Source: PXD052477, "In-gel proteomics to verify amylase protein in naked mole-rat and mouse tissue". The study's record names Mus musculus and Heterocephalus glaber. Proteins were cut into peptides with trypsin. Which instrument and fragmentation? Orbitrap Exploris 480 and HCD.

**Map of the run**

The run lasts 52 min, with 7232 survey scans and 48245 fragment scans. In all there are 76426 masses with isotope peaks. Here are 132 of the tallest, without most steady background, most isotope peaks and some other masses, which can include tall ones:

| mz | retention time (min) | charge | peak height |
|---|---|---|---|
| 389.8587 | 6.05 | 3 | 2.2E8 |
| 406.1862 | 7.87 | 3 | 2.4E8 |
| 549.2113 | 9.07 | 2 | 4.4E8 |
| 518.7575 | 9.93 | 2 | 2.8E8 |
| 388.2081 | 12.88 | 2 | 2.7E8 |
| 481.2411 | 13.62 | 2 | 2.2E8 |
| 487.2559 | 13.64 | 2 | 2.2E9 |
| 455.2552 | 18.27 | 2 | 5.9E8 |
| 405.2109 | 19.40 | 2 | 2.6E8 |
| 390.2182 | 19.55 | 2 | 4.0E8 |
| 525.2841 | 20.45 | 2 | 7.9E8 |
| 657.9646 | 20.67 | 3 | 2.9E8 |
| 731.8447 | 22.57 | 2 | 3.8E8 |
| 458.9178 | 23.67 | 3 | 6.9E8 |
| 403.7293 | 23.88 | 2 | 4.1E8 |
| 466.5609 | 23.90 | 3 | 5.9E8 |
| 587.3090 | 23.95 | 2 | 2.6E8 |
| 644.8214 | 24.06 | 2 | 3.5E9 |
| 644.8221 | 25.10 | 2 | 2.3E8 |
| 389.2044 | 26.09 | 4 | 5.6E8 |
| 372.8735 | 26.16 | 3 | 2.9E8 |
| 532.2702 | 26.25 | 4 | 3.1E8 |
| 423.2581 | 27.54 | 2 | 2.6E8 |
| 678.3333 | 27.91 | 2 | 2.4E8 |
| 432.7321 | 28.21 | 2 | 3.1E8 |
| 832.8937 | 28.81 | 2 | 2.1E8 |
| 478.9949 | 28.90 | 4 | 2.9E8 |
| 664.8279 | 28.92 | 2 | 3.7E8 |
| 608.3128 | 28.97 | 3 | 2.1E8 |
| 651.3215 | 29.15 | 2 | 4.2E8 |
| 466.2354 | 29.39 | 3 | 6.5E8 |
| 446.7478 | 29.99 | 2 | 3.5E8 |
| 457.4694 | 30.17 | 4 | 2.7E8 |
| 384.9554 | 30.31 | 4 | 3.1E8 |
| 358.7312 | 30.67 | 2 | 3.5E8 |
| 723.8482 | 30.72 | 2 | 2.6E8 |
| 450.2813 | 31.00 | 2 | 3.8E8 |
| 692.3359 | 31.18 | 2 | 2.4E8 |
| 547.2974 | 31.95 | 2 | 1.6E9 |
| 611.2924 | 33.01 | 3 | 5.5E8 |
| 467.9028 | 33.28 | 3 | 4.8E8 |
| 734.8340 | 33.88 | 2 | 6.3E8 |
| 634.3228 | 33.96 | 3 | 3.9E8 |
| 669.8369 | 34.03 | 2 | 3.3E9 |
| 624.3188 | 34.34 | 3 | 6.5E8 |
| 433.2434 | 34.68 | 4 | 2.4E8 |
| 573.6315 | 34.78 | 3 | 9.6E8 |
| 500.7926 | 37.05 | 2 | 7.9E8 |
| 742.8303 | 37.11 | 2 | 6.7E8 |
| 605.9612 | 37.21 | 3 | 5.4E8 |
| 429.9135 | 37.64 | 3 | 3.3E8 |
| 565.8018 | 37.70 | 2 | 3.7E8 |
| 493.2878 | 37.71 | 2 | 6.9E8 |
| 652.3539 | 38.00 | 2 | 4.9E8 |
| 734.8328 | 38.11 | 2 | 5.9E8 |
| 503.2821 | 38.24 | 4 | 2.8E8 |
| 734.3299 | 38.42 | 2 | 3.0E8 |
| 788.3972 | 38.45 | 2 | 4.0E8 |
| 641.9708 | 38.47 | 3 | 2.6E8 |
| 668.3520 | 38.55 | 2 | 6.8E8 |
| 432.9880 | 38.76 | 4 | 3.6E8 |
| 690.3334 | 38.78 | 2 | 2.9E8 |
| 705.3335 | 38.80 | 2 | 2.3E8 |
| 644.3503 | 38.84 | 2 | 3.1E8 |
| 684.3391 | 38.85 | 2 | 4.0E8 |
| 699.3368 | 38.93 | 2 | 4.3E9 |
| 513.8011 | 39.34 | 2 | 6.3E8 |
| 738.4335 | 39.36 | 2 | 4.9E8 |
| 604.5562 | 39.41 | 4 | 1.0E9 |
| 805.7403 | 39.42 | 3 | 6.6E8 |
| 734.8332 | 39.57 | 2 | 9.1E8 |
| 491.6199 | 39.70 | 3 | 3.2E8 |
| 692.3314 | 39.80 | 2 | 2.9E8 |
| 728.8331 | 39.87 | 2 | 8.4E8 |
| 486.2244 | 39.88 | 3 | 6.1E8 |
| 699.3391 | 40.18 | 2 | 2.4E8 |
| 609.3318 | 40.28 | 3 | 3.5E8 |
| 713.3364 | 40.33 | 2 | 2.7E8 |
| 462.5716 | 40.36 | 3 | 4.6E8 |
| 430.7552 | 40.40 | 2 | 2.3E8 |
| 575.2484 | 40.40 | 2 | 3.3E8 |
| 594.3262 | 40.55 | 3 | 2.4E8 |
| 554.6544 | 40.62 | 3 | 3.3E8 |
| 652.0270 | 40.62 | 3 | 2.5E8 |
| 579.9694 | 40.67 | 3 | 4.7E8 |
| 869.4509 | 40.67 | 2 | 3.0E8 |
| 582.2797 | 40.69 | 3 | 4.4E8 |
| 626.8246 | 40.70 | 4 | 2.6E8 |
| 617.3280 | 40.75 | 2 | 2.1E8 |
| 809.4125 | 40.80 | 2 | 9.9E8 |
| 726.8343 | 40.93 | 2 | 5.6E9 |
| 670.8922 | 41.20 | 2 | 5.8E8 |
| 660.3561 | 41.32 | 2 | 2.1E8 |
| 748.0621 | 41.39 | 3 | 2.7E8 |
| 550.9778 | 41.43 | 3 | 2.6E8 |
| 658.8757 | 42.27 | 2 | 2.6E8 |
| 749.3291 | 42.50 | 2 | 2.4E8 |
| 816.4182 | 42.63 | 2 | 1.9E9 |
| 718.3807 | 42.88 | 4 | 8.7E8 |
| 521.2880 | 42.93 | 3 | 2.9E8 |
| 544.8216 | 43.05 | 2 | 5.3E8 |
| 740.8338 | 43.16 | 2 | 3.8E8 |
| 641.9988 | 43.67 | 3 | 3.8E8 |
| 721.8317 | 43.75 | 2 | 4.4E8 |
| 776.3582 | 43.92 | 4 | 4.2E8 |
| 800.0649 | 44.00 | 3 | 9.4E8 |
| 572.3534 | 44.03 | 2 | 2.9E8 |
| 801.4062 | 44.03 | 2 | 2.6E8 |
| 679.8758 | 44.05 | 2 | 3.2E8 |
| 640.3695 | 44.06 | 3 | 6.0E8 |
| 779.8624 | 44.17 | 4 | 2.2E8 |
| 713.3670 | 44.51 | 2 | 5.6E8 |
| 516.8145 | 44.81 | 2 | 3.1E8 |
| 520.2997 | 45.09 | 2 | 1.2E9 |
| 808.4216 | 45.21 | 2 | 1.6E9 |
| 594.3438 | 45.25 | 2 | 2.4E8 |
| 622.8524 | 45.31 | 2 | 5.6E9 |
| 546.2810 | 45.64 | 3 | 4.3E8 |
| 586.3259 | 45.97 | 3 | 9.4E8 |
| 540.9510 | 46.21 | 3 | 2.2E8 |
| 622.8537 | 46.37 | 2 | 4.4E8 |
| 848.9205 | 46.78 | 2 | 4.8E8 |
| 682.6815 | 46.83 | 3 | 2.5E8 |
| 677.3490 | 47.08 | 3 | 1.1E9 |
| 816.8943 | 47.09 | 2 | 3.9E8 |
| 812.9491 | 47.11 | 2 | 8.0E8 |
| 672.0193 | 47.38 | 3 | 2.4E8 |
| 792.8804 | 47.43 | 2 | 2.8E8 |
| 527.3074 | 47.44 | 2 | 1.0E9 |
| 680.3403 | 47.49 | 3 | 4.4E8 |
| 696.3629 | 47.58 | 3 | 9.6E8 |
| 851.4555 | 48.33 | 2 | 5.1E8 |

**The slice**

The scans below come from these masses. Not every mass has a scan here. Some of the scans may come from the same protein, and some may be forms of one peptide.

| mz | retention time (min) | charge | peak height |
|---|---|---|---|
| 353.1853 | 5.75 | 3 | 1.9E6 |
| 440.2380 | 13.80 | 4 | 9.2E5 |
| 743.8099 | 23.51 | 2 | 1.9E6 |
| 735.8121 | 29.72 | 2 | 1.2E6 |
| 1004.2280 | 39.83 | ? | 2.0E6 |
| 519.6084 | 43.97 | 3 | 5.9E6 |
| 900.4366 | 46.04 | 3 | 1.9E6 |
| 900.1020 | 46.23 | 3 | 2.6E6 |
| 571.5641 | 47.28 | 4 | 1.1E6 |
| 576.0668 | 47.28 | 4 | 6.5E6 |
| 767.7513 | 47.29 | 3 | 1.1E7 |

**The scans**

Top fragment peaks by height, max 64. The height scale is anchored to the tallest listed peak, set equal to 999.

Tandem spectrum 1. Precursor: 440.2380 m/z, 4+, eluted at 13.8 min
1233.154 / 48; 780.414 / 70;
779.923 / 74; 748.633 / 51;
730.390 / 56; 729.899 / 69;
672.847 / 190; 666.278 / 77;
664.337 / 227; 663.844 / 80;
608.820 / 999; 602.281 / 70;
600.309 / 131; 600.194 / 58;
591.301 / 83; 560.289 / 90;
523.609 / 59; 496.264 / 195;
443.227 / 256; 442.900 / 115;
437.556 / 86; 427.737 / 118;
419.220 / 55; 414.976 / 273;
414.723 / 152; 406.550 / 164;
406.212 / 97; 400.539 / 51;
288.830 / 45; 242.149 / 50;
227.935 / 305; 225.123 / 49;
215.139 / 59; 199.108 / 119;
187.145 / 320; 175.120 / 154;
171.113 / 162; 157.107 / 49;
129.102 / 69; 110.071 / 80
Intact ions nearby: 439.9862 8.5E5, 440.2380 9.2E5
Peak assignments:
175.120: y1
427.737: y7^2+
496.264: y8^2+
560.289: y9^2+
608.820: y10^2+
406.212: y10^3+
672.847: y11^2+
779.923: y13^2+
414.723: y14^4+
199.108: b2
157.107: y1-H2O
419.220: y7-NH3^2+
600.309: y10-NH3^2+
663.844: y11-H2O^2+
664.337: y11-NH3^2+
443.227: b8-H2O^2+
171.113: a2
187.145: int. TI-CO
215.139: int. TI
242.149: int. IQ
110.071: imm H
406.550: y10^3+ 13C
414.976: y14^4+ 13C
Suggested sequence: TPTIQPQHSHEAVRR at M+1
Conf.: 99%

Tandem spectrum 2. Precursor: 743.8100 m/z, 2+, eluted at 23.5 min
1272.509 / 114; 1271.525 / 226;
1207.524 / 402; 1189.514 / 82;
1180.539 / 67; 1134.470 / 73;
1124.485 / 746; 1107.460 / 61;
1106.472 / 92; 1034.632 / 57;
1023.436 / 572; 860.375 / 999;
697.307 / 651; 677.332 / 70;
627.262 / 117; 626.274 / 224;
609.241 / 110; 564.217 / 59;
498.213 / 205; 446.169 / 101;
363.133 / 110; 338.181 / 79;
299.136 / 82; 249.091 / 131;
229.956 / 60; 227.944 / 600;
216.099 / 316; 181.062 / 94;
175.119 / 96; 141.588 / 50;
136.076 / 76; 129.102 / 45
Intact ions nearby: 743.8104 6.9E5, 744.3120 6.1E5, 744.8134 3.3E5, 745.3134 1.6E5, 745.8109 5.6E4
Peak assignments:
175.119: y1
338.181: y2
498.213: y3
626.274: y4
697.307: y5
860.375: y6
1023.436: y7
1124.485: y8
1271.525: y9
216.099: b2
363.133: b3
1106.472: y8-H2O
1107.460: y8-NH3
1207.524: y9-CH4SO
627.262: y9-H2O^2+
299.136: b3-CH4SO
446.169: b4-H2O
609.241: b5-H2O
249.091: int. M[Oxidation]T
136.076: imm Y
Suggested sequence: SQM[Oxidation]TYYAQC[Carbamidomethyl]YR
Conf.: 99%

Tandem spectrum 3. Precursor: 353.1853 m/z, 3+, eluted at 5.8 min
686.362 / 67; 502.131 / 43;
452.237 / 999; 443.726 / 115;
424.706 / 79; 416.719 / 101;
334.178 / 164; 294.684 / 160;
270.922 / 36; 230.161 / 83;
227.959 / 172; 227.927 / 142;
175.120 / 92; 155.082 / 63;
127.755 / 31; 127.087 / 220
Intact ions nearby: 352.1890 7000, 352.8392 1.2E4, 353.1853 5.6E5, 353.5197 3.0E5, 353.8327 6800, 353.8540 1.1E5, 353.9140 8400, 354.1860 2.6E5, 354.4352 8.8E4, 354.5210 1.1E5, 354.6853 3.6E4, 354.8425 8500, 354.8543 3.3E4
Peak assignments:
175.120: y1
230.161: y3^2+
294.684: y4^2+
416.719: y6^2+
452.237: y7^2+
334.178: y8^3+
155.082: b2
686.362: y5-NH3
443.726: y7-NH3^2+
127.087: a2
Suggested sequence: GPAEDEKRR
Conf.: 99%

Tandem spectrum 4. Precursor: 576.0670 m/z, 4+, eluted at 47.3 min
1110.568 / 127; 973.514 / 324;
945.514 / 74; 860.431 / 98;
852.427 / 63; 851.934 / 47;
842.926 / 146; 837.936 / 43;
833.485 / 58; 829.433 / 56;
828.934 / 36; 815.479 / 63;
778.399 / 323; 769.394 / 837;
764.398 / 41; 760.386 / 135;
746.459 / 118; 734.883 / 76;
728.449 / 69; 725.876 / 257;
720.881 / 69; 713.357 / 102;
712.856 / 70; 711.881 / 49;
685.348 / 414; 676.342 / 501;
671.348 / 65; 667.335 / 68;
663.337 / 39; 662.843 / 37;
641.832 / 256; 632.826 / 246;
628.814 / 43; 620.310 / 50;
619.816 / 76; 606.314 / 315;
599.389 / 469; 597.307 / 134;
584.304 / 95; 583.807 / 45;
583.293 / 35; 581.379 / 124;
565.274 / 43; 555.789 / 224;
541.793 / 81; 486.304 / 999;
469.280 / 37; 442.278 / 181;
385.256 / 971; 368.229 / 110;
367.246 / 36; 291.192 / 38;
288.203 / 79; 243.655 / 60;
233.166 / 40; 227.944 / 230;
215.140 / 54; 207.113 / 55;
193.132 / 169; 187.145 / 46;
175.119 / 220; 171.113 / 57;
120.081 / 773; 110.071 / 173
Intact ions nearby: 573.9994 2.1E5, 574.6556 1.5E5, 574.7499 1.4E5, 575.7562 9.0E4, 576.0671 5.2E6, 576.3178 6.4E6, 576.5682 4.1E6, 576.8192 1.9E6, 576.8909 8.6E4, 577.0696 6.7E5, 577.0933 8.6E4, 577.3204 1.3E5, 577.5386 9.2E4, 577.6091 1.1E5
Peak assignments:
175.119: y1
288.203: y2
385.256: y3
193.132: y3^2+
486.304: y4
243.655: y4^2+
599.389: y5
746.459: y6
833.485: y7
171.113: b2
713.357: b7
860.431: b8
973.514: b9
1110.568: b10
555.789: b10^2+
606.314: b11^2+
641.832: b12^2+
685.348: b13^2+
734.883: b14^2+
778.399: b15^2+
851.934: b16^2+
367.246: y3-H2O
368.229: y3-NH3
469.280: y4-NH3
581.379: y5-H2O
291.192: y5-H2O^2+
728.449: y6-H2O
815.479: y7-H2O
597.307: b11-H2O^2+
632.826: b12-H2O^2+
676.342: b13-H2O^2+
725.876: b14-H2O^2+
769.394: b15-H2O^2+
842.926: b16-H2O^2+
945.514: a9
187.145: int. LT-CO
215.140: int. LT
110.071: imm H
120.081: imm F
Suggested sequence: LGAAERDFIHTASVSFLTPLR
Conf.: 99%

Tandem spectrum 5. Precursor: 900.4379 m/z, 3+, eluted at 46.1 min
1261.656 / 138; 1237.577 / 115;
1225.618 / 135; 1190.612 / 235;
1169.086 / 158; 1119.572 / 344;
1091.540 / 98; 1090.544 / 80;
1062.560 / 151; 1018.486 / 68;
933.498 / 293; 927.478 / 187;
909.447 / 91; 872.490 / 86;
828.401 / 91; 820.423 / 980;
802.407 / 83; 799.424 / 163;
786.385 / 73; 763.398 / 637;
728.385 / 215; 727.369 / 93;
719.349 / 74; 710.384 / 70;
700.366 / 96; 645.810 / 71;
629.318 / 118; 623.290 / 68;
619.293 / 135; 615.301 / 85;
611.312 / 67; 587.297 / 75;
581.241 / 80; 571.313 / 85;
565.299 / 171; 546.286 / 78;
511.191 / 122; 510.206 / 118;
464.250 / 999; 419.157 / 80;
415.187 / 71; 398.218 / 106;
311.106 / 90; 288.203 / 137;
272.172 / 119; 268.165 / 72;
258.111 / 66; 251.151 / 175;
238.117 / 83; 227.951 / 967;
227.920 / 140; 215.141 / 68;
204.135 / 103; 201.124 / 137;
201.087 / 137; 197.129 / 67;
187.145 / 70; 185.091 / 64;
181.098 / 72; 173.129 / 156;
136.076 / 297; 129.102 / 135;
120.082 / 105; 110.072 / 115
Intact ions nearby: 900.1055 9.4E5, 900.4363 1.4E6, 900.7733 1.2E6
Peak assignments:
204.135: y2
464.250: y4
565.299: y5
763.398: y7
820.423: y8
933.498: y9
1062.560: y10
1119.572: y11
1190.612: y12
1261.656: y13
201.124: b2
615.301: b6
728.385: b7
799.424: b8
927.478: b9
1090.544: b10
1237.577: b11
129.102: y1-H2O
802.407: y8-H2O
587.297: y12-NH3^2+
710.384: b7-H2O
173.129: a2
201.087: int. AE
258.111: int. AGE
268.165: int. LGP
311.106: int. YM[Oxidation]
419.157: int. M[Oxidation]AEA
510.206: int. AQYM[Oxidation]
511.191: int. YM[Oxidation]AE
136.076: imm Y
1091.540: b10 13C
Suggested sequence: VTN[Deamidated]GELLAQYM[Oxidation]AEAAGELGPTTPYGK at M+1
Conf.: 90%

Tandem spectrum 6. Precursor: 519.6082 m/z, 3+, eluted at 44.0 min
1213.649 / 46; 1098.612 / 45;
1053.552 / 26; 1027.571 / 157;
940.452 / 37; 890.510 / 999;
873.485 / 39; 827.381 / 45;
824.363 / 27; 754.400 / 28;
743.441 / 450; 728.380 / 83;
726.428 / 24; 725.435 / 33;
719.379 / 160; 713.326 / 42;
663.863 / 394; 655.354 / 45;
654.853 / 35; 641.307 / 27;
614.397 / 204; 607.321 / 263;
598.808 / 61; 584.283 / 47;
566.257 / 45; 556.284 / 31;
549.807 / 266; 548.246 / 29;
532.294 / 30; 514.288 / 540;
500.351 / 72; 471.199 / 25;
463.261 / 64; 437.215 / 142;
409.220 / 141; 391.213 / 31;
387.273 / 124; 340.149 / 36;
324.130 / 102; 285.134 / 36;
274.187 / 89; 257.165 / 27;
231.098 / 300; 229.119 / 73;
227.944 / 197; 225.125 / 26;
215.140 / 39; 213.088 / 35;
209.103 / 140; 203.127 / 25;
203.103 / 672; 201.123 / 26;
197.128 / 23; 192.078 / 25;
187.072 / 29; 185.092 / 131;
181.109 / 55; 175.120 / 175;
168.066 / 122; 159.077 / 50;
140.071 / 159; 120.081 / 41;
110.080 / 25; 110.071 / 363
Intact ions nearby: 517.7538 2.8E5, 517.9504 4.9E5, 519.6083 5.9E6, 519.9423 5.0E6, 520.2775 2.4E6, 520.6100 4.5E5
Peak assignments:
175.120: y1
274.187: y2
387.273: y3
500.351: y4
614.397: y5
743.441: y6
890.510: y7
1027.571: y8
514.288: y8^2+
1098.612: y9
549.807: y9^2+
607.321: y10^2+
663.863: y11^2+
728.380: y12^2+
231.098: b2
725.435: y6-H2O
873.485: y7-NH3
598.808: y10-NH3^2+
654.853: y11-H2O^2+
655.354: y11-NH3^2+
719.379: y12-H2O^2+
213.088: b2-H2O
203.103: a2
159.077: int. DA-CO
181.109: int. AH-CO
187.072: int. DA
201.123: int. LD-CO
209.103: int. AH
229.119: int. LD
285.134: int. HF
324.130: int. DAH
437.215: int. LDAH
471.199: int. DAHF
110.071: imm H
120.081: imm F
Suggested sequence: TELDAHFENLLVR
Conf.: 99%

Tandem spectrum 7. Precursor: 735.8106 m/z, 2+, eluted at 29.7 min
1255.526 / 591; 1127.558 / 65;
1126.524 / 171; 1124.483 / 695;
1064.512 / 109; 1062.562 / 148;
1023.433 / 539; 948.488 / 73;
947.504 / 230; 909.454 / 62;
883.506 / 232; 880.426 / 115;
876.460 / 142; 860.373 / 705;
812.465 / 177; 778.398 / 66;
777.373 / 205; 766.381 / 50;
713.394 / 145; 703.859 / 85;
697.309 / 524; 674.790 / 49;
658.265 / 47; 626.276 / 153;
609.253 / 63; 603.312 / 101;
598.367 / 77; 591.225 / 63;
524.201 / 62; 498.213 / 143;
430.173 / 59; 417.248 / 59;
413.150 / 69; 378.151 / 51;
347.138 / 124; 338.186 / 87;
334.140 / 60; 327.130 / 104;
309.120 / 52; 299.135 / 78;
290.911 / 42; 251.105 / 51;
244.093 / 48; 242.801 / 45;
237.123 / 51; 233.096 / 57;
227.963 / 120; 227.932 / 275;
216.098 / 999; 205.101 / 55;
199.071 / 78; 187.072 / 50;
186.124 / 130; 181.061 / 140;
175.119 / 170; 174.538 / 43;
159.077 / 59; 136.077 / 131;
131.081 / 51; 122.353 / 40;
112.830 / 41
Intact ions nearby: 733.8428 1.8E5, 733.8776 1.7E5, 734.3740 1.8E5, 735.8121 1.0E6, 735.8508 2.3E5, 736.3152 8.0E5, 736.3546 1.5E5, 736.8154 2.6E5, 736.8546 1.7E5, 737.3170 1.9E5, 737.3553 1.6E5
Compared with scan 2, this peptide measures about 16.00 Da lighter. Recurring here: that scan's y1, y2, y3, y4, y5, y6, y7 and y8. Moved by the same mass: that scan's b3 to 347.138, y9 to 1255.526.
Peak assignments:
175.119: y1
338.186: y2
498.213: y3
626.276: y4
697.309: y5
860.373: y6
1023.433: y7
1124.483: y8
1255.526: y9
216.098: b2
347.138: b3
199.071: b2-NH3
430.173: b4-H2O
205.101: int. MT-CO
233.096: int. MT
136.077: imm Y
Suggested sequence: SQMTYYAQC[Carbamidomethyl]YR
Conf.: 99%

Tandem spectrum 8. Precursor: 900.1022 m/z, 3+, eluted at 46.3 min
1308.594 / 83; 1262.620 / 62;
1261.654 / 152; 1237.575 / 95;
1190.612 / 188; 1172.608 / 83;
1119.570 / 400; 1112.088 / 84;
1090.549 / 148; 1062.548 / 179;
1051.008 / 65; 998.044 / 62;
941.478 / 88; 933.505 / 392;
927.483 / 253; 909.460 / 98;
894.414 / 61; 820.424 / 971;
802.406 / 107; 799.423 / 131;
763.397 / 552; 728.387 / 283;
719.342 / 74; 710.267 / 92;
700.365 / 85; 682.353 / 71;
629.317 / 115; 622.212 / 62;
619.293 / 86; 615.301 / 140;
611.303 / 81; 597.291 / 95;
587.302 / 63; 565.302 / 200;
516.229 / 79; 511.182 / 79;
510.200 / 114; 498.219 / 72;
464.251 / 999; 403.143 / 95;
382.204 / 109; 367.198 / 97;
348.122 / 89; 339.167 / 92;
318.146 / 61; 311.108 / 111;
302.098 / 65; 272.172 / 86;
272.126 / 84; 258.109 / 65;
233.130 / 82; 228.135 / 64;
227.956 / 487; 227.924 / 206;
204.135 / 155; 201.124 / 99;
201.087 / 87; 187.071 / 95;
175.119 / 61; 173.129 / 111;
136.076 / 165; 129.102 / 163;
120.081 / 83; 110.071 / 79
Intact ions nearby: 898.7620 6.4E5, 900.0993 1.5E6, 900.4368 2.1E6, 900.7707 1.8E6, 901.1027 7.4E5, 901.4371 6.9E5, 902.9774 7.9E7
Peak assignments:
204.135: y2
367.198: y3
464.251: y4
565.302: y5
763.397: y7
382.204: y7^2+
820.424: y8
933.505: y9
1062.548: y10
1119.570: y11
1190.612: y12
1261.654: y13
201.124: b2
615.301: b6
728.387: b7
799.423: b8
927.483: b9
1090.549: b10
1237.575: b11
129.102: y1-H2O
802.406: y8-H2O
1172.608: y12-H2O
587.302: y12-NH3^2+
597.291: b6-H2O
909.460: b9-H2O
173.129: a2
187.071: int. GE
201.087: int. AE
258.109: int. AGE
272.126: int. AEA
302.098: int. N[Deamidated]GE
311.108: int. YM[Oxidation]
318.146: int. PYG
348.122: int. M[Oxidation]AE
510.200: int. AQYM[Oxidation]
136.076: imm Y
Suggested sequence: VTN[Deamidated]GELLAQYM[Oxidation]AEAAGELGPTTPYGK
Conf.: 90%

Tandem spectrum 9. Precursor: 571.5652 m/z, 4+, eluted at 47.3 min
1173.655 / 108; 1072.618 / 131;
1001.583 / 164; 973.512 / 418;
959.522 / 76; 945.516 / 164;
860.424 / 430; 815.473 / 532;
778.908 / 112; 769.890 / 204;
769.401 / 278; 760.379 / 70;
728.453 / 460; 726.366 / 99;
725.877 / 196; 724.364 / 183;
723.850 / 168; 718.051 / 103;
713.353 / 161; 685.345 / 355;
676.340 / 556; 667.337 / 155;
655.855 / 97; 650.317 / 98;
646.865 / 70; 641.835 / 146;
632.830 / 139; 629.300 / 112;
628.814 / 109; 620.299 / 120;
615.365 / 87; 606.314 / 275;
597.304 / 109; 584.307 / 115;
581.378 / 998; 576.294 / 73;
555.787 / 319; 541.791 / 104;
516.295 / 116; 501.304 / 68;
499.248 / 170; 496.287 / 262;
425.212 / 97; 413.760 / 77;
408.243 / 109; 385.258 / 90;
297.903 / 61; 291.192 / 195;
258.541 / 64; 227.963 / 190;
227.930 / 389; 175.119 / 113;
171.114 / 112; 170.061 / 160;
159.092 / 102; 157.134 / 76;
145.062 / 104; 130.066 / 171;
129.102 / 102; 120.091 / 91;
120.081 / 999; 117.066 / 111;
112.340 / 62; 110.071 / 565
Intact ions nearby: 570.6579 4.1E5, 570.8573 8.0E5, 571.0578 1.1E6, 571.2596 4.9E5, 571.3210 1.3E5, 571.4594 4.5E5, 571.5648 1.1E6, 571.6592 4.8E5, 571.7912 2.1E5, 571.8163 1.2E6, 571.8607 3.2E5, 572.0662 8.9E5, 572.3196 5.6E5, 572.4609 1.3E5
Compared with scan 4, this peptide measures about 18.01 Da lighter. The peaks in common include scan 4's b8, b9, b10^2+, b11^2+, b12^2+, b13^2+, y1 and y3. Shifted by that mass: that scan's y5 to 581.378, y6 to 728.453, y7 to 815.473.
Peak assignments:
175.119: y1
385.258: y3
581.378: y5
291.192: y5^2+
728.453: y6
815.473: y7
408.243: y7^2+
1001.583: y9
1072.618: y10
1173.655: y11
655.855: y12^2+
171.114: b2
713.353: b7
860.424: b8
973.512: b9
555.787: b10^2+
606.314: b11^2+
641.835: b12^2+
685.345: b13^2+
646.865: y12-H2O^2+
597.304: b11-H2O^2+
632.830: b12-H2O^2+
676.340: b13-H2O^2+
725.877: b14-H2O^2+
726.366: b14-NH3^2+
769.401: b15-H2O^2+
769.890: b15-NH3^2+
945.516: a9
110.071: imm H
120.081: imm F
Suggested sequence: LGAAERDFIHTASVSFLT[Dehydrated]PLR
Conf.: 85%
Other candidates: none of these [15%]

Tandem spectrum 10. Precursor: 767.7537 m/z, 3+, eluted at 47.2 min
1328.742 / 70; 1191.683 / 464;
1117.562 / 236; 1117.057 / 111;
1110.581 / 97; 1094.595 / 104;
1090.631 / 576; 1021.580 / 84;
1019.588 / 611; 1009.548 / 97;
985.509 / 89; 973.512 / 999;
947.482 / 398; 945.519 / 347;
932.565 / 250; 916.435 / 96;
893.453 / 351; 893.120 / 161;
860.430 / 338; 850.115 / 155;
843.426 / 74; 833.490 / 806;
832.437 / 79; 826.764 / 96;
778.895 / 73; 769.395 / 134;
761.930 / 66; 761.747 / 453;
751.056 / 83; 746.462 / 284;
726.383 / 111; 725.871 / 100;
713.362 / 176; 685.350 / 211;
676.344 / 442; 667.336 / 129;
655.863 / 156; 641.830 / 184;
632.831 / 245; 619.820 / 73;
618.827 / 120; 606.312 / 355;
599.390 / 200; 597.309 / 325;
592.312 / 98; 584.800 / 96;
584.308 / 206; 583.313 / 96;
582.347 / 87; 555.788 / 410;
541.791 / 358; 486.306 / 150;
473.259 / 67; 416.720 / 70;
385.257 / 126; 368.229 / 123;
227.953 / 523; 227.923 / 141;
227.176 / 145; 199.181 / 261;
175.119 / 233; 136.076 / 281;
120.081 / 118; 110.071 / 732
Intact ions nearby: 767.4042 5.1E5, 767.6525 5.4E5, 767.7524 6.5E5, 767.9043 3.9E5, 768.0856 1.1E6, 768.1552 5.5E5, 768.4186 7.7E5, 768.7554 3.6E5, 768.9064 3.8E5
Same neutral mass as scan 4, at another charge and at about the same time. Shared peaks include that scan's b12^2+, b13^2+, y1, y3, y4, y5, y6 and y7.
Peak assignments:
175.119: y1
385.257: y3
486.306: y4
599.390: y5
746.462: y6
833.490: y7
932.565: y8
1019.588: y9
1090.631: y10
1191.683: y11
1328.742: y12
1094.595: y20^2+
713.362: b7
860.430: b8
973.512: b9
1110.581: b10
555.788: b10^2+
606.312: b11^2+
641.830: b12^2+
685.350: b13^2+
368.229: y3-NH3
655.863: y12-H2O^2+
597.309: b11-H2O^2+
632.831: b12-H2O^2+
676.344: b13-H2O^2+
725.871: b14-H2O^2+
769.395: b15-H2O^2+
843.426: b16-NH3^2+
832.437: a8
945.519: a9
761.747: prec-H2O^3+
110.071: imm H
120.081: imm F
Suggested sequence: LGAAERDFIHTASVSFLTPLR
Conf.: 99%

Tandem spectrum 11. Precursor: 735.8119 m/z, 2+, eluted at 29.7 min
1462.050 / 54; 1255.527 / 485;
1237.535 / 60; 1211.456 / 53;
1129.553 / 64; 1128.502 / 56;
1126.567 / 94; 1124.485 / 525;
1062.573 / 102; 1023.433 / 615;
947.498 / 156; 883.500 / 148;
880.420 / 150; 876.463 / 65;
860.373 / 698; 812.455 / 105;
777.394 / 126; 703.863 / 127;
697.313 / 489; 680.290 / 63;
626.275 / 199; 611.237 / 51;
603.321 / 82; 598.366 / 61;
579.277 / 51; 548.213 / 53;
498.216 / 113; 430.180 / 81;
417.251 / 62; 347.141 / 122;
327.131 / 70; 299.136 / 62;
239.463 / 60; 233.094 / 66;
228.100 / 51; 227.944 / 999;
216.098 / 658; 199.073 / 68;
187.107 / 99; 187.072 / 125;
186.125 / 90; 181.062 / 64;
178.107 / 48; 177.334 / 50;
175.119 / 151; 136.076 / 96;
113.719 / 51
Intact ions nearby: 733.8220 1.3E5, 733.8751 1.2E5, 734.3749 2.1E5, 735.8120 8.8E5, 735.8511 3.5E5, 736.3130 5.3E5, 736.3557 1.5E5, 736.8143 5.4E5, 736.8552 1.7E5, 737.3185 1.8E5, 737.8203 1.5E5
The same precursor as scan 7 and at about the same time. The peaks in common include that scan's y1, y3, y4, y5, y6, y7, y8 and y9.
Peak assignments:
175.119: y1
498.216: y3
626.275: y4
697.313: y5
860.373: y6
1023.433: y7
1124.485: y8
1255.527: y9
216.098: b2
347.141: b3
680.290: y5-NH3
1237.535: y9-H2O
199.073: b2-NH3
430.180: b4-H2O
233.094: int. MT
136.076: imm Y
Suggested sequence: SQMTYYAQC[Carbamidomethyl]YR
Conf.: 99%

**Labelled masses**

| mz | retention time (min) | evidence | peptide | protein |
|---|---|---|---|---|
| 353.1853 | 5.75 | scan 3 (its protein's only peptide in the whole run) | GPAEDEKRR | Fam131b (rests on one peptide) |
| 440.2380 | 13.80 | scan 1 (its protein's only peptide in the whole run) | TPTIQPQHSHEAVRR at M+1 | Fam131b (rests on one peptide) |
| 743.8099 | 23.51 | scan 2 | SQM[Oxidation]TYYAQC[Carbamidomethyl]YR | Sh3glb2 |
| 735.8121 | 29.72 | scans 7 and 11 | SQMTYYAQC[Carbamidomethyl]YR | Sh3glb2 |
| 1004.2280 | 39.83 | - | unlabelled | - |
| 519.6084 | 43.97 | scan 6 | TELDAHFENLLVR | Sh3glb2 |
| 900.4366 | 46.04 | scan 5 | VTN[Deamidated]GELLAQYM[Oxidation]AEAAGELGPTTPYGK at M+1 | Sh3glb2 |
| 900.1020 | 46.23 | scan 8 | VTN[Deamidated]GELLAQYM[Oxidation]AEAAGELGPTTPYGK | Sh3glb2 |
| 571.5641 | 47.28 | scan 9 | LGAAERDFIHTASVSFLT[Dehydrated]PLR | Sh3glb2 |
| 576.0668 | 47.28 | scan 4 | LGAAERDFIHTASVSFLTPLR | Sh3glb2 |
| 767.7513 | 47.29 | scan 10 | LGAAERDFIHTASVSFLTPLR | Sh3glb2 |

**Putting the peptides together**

- Scans 1 and 3: 2 peptides of Protein FAM131B (Fam131b, A0AAX6R295, Heterocephalus glaber). These scans cover residues 122-136 and 299-307 of its 360 residues.
- Scans 2, 4, 5, 6, 7, 8, 9, 10 and 11: 4 peptides of Endophilin-B2 (Sh3glb2, A0AAX6R0X7, Heterocephalus glaber). These scans cover residues 33-45, 88-113, 125-145 and 314-324 of its 455 residues.